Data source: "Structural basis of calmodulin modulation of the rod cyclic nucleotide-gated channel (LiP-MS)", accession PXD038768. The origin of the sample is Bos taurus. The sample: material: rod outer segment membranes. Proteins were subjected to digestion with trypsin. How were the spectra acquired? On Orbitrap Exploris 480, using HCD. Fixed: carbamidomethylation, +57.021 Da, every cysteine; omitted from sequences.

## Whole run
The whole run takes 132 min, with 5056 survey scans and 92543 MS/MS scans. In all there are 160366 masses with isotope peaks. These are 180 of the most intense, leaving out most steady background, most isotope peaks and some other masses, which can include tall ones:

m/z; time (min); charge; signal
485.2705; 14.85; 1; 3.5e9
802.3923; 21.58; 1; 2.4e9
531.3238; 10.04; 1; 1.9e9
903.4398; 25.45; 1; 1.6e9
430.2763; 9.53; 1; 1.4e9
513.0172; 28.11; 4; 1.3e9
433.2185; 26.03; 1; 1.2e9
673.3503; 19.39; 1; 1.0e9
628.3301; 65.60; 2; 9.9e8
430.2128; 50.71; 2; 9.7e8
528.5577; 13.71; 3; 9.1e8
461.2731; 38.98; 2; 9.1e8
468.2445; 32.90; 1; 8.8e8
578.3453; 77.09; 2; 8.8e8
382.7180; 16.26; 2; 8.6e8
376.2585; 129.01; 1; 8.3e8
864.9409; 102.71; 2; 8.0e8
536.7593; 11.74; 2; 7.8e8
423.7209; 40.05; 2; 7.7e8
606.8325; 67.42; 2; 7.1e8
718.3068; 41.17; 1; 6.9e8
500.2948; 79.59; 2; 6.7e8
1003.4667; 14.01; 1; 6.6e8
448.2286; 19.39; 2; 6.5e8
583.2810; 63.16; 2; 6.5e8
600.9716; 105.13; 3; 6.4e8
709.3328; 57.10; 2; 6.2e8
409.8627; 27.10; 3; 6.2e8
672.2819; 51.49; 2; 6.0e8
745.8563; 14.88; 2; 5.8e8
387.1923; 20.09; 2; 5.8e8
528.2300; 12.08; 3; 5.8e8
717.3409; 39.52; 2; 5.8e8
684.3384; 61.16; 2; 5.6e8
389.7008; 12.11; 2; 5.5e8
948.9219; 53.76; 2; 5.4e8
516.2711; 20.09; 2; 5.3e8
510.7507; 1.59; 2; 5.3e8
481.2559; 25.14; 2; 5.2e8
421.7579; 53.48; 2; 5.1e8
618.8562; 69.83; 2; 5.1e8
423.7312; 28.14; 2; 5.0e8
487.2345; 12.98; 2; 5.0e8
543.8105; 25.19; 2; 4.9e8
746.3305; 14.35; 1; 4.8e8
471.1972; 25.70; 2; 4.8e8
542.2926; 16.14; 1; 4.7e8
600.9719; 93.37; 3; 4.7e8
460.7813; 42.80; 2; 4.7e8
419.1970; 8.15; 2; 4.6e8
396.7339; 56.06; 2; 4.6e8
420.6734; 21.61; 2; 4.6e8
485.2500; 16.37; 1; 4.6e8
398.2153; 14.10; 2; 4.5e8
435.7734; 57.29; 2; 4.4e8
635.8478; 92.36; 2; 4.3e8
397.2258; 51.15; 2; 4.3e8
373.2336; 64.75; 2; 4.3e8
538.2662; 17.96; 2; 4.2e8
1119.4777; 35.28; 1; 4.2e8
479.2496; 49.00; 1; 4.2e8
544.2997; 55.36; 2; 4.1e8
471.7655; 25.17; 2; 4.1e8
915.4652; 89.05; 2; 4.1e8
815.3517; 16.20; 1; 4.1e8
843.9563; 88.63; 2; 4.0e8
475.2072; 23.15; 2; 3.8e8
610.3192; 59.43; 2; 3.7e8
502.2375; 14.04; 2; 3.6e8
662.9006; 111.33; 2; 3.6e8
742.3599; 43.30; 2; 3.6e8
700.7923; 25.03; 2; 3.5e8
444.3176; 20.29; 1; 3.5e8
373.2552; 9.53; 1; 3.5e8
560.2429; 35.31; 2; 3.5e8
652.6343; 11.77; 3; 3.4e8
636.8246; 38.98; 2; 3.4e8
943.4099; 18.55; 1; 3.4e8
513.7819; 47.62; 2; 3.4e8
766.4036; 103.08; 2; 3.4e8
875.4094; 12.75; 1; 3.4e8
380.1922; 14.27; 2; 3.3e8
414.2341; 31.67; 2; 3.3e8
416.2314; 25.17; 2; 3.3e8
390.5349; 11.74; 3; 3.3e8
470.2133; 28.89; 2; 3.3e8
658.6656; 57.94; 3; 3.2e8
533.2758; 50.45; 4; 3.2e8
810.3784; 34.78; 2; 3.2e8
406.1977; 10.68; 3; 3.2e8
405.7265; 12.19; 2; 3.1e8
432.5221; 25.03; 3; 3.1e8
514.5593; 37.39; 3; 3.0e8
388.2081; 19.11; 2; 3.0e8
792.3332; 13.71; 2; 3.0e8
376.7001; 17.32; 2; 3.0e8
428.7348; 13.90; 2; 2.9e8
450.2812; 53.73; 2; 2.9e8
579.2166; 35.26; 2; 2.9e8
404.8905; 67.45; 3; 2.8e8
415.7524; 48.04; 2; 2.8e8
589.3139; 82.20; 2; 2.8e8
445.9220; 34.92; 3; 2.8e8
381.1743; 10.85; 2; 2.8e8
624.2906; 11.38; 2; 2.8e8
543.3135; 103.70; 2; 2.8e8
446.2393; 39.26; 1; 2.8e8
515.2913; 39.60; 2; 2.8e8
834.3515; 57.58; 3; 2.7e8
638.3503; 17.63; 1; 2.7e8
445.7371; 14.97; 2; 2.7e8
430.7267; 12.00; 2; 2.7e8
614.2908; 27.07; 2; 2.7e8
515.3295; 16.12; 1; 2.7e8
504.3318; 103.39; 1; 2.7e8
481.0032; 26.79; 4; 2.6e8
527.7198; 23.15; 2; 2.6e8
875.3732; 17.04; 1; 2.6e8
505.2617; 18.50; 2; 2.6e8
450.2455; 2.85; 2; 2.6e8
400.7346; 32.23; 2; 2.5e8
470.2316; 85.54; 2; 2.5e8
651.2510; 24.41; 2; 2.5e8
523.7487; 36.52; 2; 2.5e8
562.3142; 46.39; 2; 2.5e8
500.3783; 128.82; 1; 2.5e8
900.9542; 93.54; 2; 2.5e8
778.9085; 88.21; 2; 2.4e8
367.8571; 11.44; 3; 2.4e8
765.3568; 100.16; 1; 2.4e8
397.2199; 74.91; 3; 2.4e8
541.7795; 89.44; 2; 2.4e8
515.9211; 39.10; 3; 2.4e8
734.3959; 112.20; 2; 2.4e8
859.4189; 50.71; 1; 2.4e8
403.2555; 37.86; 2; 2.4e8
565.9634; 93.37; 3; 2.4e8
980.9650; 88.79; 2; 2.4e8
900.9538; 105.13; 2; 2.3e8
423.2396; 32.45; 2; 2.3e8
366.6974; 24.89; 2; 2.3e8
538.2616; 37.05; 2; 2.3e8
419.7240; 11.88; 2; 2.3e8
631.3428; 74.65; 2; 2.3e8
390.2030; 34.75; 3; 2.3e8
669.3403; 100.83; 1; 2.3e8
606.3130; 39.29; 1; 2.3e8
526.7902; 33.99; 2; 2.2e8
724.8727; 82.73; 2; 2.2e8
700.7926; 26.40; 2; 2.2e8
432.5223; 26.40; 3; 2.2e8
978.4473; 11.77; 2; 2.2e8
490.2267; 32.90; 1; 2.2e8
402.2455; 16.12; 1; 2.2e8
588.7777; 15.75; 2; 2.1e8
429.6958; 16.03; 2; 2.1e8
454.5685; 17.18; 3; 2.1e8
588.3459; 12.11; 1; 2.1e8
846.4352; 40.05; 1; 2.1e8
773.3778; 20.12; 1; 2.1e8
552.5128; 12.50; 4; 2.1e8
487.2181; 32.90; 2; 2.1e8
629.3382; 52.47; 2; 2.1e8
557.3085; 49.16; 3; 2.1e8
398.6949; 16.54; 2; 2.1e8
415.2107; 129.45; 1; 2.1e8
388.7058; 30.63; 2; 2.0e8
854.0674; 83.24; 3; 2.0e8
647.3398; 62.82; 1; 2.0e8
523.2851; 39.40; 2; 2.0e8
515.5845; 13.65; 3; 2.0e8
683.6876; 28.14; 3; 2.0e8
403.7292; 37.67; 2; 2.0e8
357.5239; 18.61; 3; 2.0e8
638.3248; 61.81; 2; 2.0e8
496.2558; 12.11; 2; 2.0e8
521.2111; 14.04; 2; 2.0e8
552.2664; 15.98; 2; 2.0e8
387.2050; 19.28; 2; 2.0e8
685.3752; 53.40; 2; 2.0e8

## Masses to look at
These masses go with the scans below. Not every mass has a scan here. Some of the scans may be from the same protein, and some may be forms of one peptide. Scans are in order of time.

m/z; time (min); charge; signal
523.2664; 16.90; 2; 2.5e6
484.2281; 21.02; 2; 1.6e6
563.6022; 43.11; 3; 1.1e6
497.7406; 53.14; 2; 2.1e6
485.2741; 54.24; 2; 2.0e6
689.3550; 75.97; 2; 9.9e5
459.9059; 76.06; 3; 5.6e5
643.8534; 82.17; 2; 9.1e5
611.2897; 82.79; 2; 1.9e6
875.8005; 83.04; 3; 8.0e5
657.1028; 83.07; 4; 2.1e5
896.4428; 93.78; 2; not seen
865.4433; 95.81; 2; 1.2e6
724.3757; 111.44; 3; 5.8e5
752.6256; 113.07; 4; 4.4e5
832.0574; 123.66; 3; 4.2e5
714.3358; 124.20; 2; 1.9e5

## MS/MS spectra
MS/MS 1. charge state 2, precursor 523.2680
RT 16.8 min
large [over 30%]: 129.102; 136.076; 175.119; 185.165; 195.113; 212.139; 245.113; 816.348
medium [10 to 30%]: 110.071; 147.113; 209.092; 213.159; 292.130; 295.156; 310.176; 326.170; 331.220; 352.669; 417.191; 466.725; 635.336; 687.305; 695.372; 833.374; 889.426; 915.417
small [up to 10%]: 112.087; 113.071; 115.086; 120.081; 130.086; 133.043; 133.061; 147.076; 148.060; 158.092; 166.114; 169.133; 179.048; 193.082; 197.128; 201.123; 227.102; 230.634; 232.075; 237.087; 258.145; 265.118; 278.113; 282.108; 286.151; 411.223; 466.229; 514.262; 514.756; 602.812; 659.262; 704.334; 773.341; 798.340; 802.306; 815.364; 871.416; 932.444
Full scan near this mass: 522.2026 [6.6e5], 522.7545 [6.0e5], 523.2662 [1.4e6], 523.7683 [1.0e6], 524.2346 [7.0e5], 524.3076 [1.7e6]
Assignments: y1 +R = 175.119, y2 +R = 331.220, y4++ +EE = 295.156, y5 +D = 704.334, y5++ = 352.669, y6 +E = 833.374, y6++ = 417.191, y7 +V = 932.444, y7++ = 466.725, b2 +LV = 213.159, b7 = 871.416, y1-NH3 = 158.092, y4-H2O++ = 286.151, y5-NH3 = 687.305, y6-H2O = 815.364, y6-NH3 = 816.348, y7-NH3 = 915.417, a2 = 185.165, parent-H2O++ = 514.262, parent-NH3++ = 514.756, imm. R-NH3 = 112.087
Sequences that fit:
* LVEDEERR (99%)
Protein: Cytoplasmic dynein 1 heavy chain 1 (DYNC1H1, E1BDX8)

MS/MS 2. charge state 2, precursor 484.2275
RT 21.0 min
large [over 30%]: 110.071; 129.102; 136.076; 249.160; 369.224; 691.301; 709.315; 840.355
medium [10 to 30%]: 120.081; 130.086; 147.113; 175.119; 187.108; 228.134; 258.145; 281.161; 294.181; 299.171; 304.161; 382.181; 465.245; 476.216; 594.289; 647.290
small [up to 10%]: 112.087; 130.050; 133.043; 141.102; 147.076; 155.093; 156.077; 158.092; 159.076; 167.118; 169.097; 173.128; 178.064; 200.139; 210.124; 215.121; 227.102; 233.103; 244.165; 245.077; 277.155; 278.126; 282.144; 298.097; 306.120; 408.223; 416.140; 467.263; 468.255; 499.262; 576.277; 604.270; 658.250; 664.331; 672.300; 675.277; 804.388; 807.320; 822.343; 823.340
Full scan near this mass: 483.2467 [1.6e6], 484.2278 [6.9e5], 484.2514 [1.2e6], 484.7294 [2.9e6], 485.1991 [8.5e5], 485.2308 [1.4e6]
Assignments: y1 +R = 175.119, y2 +E = 304.161, y5 +NAD = 604.270, y6 +S = 691.301, y7 +L = 804.388, b2 +YL = 277.155, y1-NH3 = 158.092, a2 = 249.160, imm. R-NH3 = 112.087, imm. Y = 136.076
Sequences that fit:
* YLSNADER (98%)
Protein: Cytoplasmic dynein 1 heavy chain 1 (DYNC1H1, E1BDX8)

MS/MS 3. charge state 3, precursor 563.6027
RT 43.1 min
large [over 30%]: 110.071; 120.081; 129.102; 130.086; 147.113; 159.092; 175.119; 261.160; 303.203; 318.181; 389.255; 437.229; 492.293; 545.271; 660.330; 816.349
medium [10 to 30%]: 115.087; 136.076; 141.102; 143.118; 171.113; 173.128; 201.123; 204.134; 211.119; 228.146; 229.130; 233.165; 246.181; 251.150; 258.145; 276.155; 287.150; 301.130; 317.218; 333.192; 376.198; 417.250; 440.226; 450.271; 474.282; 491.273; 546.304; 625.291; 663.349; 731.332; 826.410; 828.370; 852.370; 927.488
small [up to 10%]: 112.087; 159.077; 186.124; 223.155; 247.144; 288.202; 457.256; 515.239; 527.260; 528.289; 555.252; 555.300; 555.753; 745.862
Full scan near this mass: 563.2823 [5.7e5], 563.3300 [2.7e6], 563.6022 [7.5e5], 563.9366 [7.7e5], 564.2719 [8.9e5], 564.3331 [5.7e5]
Assignments: y1 +R = 175.119, y5 = 660.330, y7++ +GR = 437.229, y11++ = 625.291, y13++ +PD = 731.332, b2 +AR = 228.146, b4 +PD = 440.226, b5 +S = 527.260, b8 +SSD = 816.349, b10++ +GR = 515.239, b2-NH3 = 211.119, b11-NH3++ = 555.252, imm. R-NH3 = 112.087, imm. W = 159.092, b11-NH3++ isotope = 555.753
Sequences that fit:
* ARPDSSSDGRPAWMR (90%)
Protein: Cytoplasmic dynein 1 heavy chain 1 (DYNC1H1, E1BDX8)

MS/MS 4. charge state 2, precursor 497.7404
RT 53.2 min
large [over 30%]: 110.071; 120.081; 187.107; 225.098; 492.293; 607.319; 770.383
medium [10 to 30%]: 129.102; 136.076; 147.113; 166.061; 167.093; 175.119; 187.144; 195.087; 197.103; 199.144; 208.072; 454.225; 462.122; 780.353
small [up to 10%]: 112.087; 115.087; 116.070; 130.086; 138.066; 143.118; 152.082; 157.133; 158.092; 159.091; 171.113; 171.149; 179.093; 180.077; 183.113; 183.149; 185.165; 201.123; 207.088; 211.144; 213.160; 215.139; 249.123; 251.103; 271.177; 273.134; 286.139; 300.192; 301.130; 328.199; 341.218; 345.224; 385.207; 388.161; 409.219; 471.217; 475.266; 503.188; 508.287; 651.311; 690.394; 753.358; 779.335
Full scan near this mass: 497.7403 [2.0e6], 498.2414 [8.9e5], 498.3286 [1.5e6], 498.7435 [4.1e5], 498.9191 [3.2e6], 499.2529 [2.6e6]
Assignments: y1 +R = 175.119, y3 +GL = 345.224, y4 +F = 492.293, y5 +D = 607.319, y6 +Y = 770.383, y7++ +H = 454.225, b2 +SH = 225.098, b3 +Y = 388.161, b4 +D = 503.188, y1-NH3 = 158.092, y2-NH3 = 271.177, y3-NH3 = 328.199, y4-NH3 = 475.266, y6-NH3 = 753.358, b2-H2O = 207.088, a2 = 197.103, internal-GL-CO = 143.118, internal-GL = 171.113, internal-HY-CO = 273.134, internal-HY = 301.130, imm. H = 110.071, imm. R-NH3 = 112.087, imm. F = 120.081, imm. Y = 136.076
Sequences that fit:
* SHYDFGLR (99%)
Protein: Cytoplasmic dynein 1 heavy chain 1 (DYNC1H1, E1BDX8)

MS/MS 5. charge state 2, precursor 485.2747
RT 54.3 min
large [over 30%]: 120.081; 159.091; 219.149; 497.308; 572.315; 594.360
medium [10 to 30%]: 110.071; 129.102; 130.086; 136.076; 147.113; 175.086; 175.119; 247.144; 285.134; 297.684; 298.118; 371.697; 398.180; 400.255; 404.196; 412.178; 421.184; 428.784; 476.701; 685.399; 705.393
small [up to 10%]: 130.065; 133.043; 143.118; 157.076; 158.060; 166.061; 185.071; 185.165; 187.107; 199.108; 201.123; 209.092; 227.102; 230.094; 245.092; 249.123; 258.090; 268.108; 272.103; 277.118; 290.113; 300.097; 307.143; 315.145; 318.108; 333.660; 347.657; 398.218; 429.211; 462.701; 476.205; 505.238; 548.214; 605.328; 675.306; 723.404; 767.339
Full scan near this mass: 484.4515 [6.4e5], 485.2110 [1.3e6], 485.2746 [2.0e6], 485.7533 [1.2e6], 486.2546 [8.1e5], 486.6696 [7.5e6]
Assignments: y1 +K = 147.113, y4 +PGV = 400.255, y5 +P = 497.308, y6 +P = 594.360, y6++ = 297.684, y7 +E = 723.404, b2 +VF = 247.144, y1-H2O = 129.102, y1-NH3 = 130.086, y7-H2O = 705.393, a2 = 219.149, imm. F = 120.081
Sequences that fit:
* VFEPPPGVK (99%)
Protein: Cytoplasmic dynein 1 heavy chain 1 (DYNC1H1, E1BDX8)

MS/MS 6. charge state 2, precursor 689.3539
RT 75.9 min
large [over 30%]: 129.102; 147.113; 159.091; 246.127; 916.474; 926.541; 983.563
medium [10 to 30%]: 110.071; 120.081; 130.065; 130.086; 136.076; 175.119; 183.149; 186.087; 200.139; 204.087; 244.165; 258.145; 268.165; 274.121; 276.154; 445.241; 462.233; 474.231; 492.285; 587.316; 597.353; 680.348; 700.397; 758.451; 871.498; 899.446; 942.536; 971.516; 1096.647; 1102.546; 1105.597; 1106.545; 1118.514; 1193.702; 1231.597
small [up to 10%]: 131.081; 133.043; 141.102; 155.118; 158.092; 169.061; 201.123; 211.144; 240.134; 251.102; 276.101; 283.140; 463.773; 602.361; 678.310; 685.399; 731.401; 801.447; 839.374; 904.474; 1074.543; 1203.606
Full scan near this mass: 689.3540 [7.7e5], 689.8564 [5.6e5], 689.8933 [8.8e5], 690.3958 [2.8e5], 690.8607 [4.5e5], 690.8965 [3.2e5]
Assignments: y1 +K = 147.113, y2 +E = 276.154, y3 +W = 462.233, y5 +TD = 678.310, y7 +LL = 904.474, b4 = 474.231, b5 +L = 587.316, b6 +L = 700.397, b7 +T = 801.447, b8 +D = 916.474, b9 +W = 1102.546, b10 +E = 1231.597, y1-H2O = 129.102, y1-NH3 = 130.086, y2-H2O = 258.145, b8-NH3 = 899.446, a10 = 1203.606, parent-H2O++ = 680.348, imm. W = 159.091
Sequences that fit:
* RTTDLLTDWEK (99%)
Protein: Cytoplasmic dynein 1 heavy chain 1 (DYNC1H1, E1BDX8)

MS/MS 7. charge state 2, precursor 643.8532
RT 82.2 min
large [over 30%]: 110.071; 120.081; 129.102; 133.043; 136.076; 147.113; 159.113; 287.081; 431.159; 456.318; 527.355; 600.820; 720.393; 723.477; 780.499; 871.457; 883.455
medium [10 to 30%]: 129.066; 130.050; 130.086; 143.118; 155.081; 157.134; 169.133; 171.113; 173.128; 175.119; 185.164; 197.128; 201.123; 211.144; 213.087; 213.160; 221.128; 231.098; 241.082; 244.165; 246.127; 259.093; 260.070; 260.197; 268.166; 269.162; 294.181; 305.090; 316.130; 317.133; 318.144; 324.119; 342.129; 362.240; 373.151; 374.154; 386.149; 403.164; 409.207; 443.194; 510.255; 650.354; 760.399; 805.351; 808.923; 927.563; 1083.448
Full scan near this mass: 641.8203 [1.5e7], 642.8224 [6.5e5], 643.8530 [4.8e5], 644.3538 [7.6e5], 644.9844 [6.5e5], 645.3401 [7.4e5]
Assignments: y1 +K = 147.113, y2 +I = 260.197, y4 +PV = 456.318, y5 +A = 527.355, y7 +PV = 723.477, y7++ = 362.240, y8 +G = 780.499, y9 +F = 927.563, b2 +EE = 259.093, y1-H2O = 129.102, y1-NH3 = 130.086, b2-H2O = 241.082, b3-H2O = 342.129, a2 = 231.098, internal-PVA = 268.166, imm. F = 120.081
Sequences that fit:
* EETFGPVAPVIK (99%)
Protein: Succinate-semialdehyde dehydrogenase (ALDH5A1, A0AAA9TXM1)

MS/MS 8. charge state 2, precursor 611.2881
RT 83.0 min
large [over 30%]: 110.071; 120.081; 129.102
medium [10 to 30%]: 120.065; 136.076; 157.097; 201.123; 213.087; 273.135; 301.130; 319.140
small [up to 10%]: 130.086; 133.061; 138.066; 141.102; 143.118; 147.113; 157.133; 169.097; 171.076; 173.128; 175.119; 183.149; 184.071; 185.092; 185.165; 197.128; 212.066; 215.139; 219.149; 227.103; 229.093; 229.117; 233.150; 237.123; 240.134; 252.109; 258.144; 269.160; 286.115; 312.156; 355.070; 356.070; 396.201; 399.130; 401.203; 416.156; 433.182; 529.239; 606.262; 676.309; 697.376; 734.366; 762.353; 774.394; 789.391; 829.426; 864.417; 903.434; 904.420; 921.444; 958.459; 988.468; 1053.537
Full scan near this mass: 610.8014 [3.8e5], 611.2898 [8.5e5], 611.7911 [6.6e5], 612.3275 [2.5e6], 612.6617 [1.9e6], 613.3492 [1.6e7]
Assignments: y2 +HY = 319.140, y3 +N = 433.182, y7 = 921.444, b2 +HY = 301.130, b4 +LD = 529.239, b5 +F = 676.309, b6 +I = 789.391, b7 +N = 903.434, y3-NH3 = 416.156, y7-NH3 = 904.420, b3-H2O = 396.201, a2 = 273.135, internal-LD-CO = 201.123, internal-LD = 229.117, internal-NH = 252.109, imm. H = 110.071, imm. F = 120.081, imm. Y = 136.076
Sequences that fit:
* HYLDFINHY (95%)
Protein: Cytoplasmic dynein 1 heavy chain 1 (DYNC1H1, E1BDX8)

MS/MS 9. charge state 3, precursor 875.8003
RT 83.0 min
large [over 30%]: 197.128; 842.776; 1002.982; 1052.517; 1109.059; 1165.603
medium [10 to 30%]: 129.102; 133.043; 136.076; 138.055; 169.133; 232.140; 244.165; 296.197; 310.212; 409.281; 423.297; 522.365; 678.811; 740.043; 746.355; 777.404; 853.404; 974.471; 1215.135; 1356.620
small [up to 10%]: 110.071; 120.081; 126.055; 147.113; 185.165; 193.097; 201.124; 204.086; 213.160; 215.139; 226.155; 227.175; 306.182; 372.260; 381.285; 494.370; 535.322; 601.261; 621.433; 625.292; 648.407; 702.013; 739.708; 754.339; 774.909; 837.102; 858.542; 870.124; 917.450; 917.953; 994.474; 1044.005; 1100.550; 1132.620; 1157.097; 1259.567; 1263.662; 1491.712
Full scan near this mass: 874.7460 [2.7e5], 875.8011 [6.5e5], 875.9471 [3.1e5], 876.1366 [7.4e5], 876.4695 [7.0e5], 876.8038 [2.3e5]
Assignments: y2 +GR = 232.140, y11++ = 625.292, y13 +LE = 1491.712, y13++ = 746.355, y15++ +VD = 853.404, y16++ +K = 917.450, y17++ +N = 974.471, y18++ +G = 1002.982, y19++ +V = 1052.517, y20++ +L = 1109.059, y21++ +I = 1165.603, y21+++ = 777.404, y22++ +V = 1215.135, y23++ +P = 1263.662, y23+++ = 842.776, b2 +VP = 197.128, b3 +V = 296.197, b4 +I = 409.281, b5 +L = 522.365, b6 +V = 621.433, y18-NH3++ = 994.474, y19-NH3++ = 1044.005, y20-NH3++ = 1100.550, y21-NH3++ = 1157.097, a2 = 169.133, a4 = 381.285, a5 = 494.370, parent-NH3+++ = 870.124, internal-VI-CO = 185.165, internal-VI = 213.160, internal-IL = 227.175, internal-PVI = 310.212, internal-PVIL = 423.297, y16++ isotope = 917.953
Sequences that fit:
* VPVILVGNKVDLESEREVSSNEGR (99%)
Protein: a variant or close relative of Ras-related protein Rap-2c (RAP2C, Q08DI5)

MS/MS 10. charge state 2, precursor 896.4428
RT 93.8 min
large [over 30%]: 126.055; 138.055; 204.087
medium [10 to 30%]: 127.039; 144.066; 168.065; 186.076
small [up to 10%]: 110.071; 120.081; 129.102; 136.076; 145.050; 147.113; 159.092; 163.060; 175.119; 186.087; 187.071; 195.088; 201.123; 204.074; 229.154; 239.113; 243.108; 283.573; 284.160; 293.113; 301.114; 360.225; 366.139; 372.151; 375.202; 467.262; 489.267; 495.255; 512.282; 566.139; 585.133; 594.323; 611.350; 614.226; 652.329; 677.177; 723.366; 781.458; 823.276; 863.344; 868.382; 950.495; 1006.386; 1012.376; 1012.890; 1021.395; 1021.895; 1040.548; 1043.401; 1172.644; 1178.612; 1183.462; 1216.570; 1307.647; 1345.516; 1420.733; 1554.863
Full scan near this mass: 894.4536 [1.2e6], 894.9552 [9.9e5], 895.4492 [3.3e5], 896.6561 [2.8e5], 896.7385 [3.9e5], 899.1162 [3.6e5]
Assignments: y1 +K = 147.113, y3 +NV = 360.225, y4 +E = 489.267, y5 +Y = 652.329, y6 +A = 723.366, y8 +NL = 950.495, y10 +EV = 1178.612, y11 +E = 1307.647, y12 +I = 1420.733, b2 +DA = 187.071, b3 +N = 301.114, b4 +A = 372.151, y1-H2O = 129.102, y2-NH3 = 229.154, imm. Y = 136.076
Sequences that fit:
* DANAIEEVNLAYENVK (90%)
Protein: Cytoplasmic dynein 1 heavy chain 1 (DYNC1H1, E1BDX8)

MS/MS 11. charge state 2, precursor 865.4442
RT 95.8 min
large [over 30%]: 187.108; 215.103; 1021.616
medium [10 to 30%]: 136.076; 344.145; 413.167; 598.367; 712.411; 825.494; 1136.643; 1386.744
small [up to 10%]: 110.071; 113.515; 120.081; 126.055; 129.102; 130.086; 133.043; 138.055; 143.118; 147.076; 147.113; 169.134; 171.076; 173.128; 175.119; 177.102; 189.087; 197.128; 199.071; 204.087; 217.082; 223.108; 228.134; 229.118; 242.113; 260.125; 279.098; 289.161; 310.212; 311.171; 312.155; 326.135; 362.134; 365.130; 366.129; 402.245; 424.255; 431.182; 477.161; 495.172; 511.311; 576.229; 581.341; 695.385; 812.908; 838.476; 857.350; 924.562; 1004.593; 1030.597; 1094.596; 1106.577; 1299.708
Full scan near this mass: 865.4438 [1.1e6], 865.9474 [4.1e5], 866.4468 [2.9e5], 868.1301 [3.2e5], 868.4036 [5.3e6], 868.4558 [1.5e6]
Assignments: y1 +R = 175.119, y2 +N = 289.161, y3 +L = 402.245, y5 +PV = 598.367, y6 +N = 712.411, y7 +L = 825.494, y8 +V = 924.562, y9 +P = 1021.616, y9++ = 511.311, y10 +D = 1136.643, y11 +Y = 1299.708, y12 +S = 1386.744, b2 +DV = 215.103, b3 +E = 344.145, b4 +S = 431.182, y5-NH3 = 581.341, y6-NH3 = 695.385, y9-NH3 = 1004.593, b3-H2O = 326.135, b4-H2O = 413.167, b5-H2O = 576.229, a2 = 187.108, internal-PV-CO = 169.134, internal-ES-CO = 189.087, internal-PV = 197.128, internal-ES-H2O = 199.071, internal-ES = 217.082, internal-LN = 228.134, internal-VE = 229.118, internal-YD = 279.098, internal-PVL = 310.212, internal-NPV = 311.171, internal-DPV = 312.155, internal-SYD = 366.129, internal-PVLN = 424.255, internal-ESYD = 495.172, imm. Y = 136.076
Sequences that fit:
* DVESYDPVLNPVLNR (99%)
Protein: Cytoplasmic dynein 1 heavy chain 1 (DYNC1H1, E1BDX8)

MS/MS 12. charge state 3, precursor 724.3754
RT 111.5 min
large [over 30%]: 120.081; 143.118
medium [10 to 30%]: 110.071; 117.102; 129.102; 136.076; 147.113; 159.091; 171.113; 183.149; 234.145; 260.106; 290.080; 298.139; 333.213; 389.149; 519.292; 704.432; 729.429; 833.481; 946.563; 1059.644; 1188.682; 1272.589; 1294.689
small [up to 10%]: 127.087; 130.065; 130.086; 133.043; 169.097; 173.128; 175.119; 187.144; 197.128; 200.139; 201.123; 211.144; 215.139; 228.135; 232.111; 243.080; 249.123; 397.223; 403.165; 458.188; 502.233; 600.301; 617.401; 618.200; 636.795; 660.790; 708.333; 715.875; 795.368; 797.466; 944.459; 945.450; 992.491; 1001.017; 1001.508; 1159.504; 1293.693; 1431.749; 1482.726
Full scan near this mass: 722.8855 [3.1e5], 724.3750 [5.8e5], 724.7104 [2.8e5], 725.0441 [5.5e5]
Assignments: y1 +K = 147.113, y2 +S = 234.145, y3 +V = 333.213, y4 +W = 519.292, y6 +PI = 729.429, y11 = 1293.693, y12++ +H = 715.875, b2 +AV = 171.113, y1-H2O = 129.102, y1-NH3 = 130.086, y17-NH3++ = 992.491, a2 = 143.118, internal-LP-CO = 183.149, internal-LN-CO = 200.139, internal-LP = 211.144, internal-LN = 228.135, internal-PIW = 397.223, internal-DDLN = 458.188, imm. H = 110.071, imm. Y = 136.076, imm. W = 159.091
Sequences that fit:
* AVDDLNLHSYSNLPIWVSK (90%)
Protein: Cytoplasmic dynein 1 heavy chain 1 (DYNC1H1, E1BDX8)

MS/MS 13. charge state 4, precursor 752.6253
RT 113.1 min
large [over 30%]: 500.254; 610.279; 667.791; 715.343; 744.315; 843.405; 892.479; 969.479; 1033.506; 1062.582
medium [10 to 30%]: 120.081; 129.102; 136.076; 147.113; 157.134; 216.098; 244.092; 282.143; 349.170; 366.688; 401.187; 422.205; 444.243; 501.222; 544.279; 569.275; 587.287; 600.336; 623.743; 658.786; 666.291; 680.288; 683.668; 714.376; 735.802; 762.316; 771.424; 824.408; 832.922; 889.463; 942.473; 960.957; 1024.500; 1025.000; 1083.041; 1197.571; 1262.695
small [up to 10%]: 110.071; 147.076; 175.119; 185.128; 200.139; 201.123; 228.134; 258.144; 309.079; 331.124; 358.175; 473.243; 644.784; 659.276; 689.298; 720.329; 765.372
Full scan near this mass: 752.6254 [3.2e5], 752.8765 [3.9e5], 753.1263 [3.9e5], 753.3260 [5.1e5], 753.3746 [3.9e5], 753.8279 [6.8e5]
Assignments: y1 +K = 147.113, y5 = 600.336, y6 +N = 714.376, y14++ = 832.922, y15++ +I = 889.463, y16++ +C = 969.479, y17++ +Q = 1033.506, y18++ +V = 1083.041, b4 = 401.187, b5 +V = 500.254, b6 +S = 587.287, b7 +Q = 715.343, b8 +Q = 843.405, b9 +V = 942.473, b20+++ = 765.372, y1-H2O = 129.102, y2-H2O = 258.144, y14-NH3++ = 824.408, y16-NH3++ = 960.957, y17-H2O++ = 1024.500, y17-NH3++ = 1025.000, b6-H2O = 569.275, imm. H = 110.071
Sequences that fit:
* M(ox)LS(-h2o)AVSQQVQCIQEALREHSNPNLEK (20%)
* M(ox)LSAVS(-h2o)QQVQCIQEALREHSNPNLEK (15%)
The peaks do not settle the modification site.
Protein: Cytoplasmic dynein 1 heavy chain 1 (DYNC1H1, E1BDX8), if the peptide is right

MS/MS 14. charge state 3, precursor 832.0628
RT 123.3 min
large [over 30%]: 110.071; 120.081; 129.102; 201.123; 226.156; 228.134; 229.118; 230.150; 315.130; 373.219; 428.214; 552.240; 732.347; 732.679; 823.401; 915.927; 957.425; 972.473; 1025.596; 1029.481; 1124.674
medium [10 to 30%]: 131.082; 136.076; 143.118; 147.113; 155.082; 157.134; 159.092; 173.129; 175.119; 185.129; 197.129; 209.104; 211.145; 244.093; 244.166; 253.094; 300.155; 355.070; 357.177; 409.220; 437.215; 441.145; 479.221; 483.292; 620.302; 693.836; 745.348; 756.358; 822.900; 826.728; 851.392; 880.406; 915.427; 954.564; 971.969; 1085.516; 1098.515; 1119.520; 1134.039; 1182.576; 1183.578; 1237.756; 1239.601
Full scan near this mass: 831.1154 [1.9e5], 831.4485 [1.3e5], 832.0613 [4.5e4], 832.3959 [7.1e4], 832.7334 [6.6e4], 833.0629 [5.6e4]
Assignments: y1 +R = 175.119, y3 +TP = 373.219, y6 +QED = 745.348, y8 +PD = 957.425, y8++ = 479.221, y9 +K = 1085.516, y10 +P = 1182.576, y11 +G = 1239.601, y11++ = 620.302, y12++ +F = 693.836, y16++ = 915.427, y17++ +L = 971.969, y18++ +D = 1029.481, y19+++ +H = 732.347, b2 +DL = 229.118, b3 +A = 300.155, b4 +H = 437.215, b5 +D = 552.240, b8 +LAD = 851.392, a2 = 201.123, a4 = 409.220, imm. H = 110.071, imm. F = 120.081, imm. W = 159.092, y19+++ isotope = 732.679, y16++ isotope = 915.927, y17++ isotope = 972.473, y10 isotope = 1183.578
Sequences that fit:
* DLAHDLADWAFGPKPDQEDTPR (75%)

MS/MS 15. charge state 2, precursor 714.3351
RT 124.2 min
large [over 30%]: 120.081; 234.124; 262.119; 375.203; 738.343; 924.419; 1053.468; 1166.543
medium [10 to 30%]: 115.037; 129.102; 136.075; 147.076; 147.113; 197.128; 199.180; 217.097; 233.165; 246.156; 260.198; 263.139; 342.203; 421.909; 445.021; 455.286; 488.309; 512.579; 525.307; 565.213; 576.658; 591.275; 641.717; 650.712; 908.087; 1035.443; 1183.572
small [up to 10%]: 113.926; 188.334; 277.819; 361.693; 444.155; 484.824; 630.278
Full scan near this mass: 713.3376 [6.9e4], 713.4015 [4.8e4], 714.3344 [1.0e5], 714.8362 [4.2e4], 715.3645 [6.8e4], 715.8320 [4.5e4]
Assignments: y2 +AR = 246.156, y5 +SEE = 591.275, y6 +F = 738.343, y9 +LEW = 1166.543, b2 +NF = 262.119, b3 +L = 375.203, b7 = 924.419, b8 +E = 1053.468, a2 = 234.124, imm. F = 120.081
Sequences that fit:
* NFLEWFSEEAR (99%)
Protein: Succinate-semialdehyde dehydrogenase (ALDH5A1, A0AAA9TXM1)

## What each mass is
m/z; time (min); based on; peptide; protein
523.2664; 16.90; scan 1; LVEDEERR; DYNC1H1
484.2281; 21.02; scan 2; YLSNADER; DYNC1H1
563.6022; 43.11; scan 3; ARPDSSSDGRPAWMR; DYNC1H1
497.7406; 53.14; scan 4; SHYDFGLR; DYNC1H1
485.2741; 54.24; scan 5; VFEPPPGVK; DYNC1H1
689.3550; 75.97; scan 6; RTTDLLTDWEK; DYNC1H1
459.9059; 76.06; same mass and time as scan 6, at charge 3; RTTDLLTDWEK; DYNC1H1
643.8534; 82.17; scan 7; EETFGPVAPVIK; ALDH5A1
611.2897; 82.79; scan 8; HYLDFINHY; DYNC1H1
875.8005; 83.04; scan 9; VPVILVGNKVDLESEREVSSNEGR; a variant or close relative of RAP2C
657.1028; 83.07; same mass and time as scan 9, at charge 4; VPVILVGNKVDLESEREVSSNEGR; a variant or close relative of RAP2C
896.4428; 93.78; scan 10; DANAIEEVNLAYENVK; DYNC1H1
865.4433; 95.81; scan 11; DVESYDPVLNPVLNR; DYNC1H1
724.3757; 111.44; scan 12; AVDDLNLHSYSNLPIWVSK; DYNC1H1
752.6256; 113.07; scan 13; M(ox)LS(-h2o)AVSQQVQCIQEALREHSNPNLEK (only a guess); DYNC1H1, if the peptide is right
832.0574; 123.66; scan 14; DLAHDLADWAFGPKPDQEDTPR (uncertain); -
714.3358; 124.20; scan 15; NFLEWFSEEAR; ALDH5A1

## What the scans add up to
- Scans 1, 2, 3, 4, 5, 6, 8, 10, 11 and 12: 10 peptides of Cytoplasmic dynein 1 heavy chain 1 (DYNC1H1, E1BDX8). These scans cover residues 515-530, 883-901, 1278-1288, 2109-2116, 2862-2869, 3200-3208, 3577-3584, 3662-3676, 4171-4179 and 4389-4403 of its 4671 residues. Scan 13 may belong here too.
- Scans 7 and 15: 2 peptides of Succinate-semialdehyde dehydrogenase (ALDH5A1, A0AAA9TXM1). These scans cover residues 153-163 and 428-439 of its 526 residues.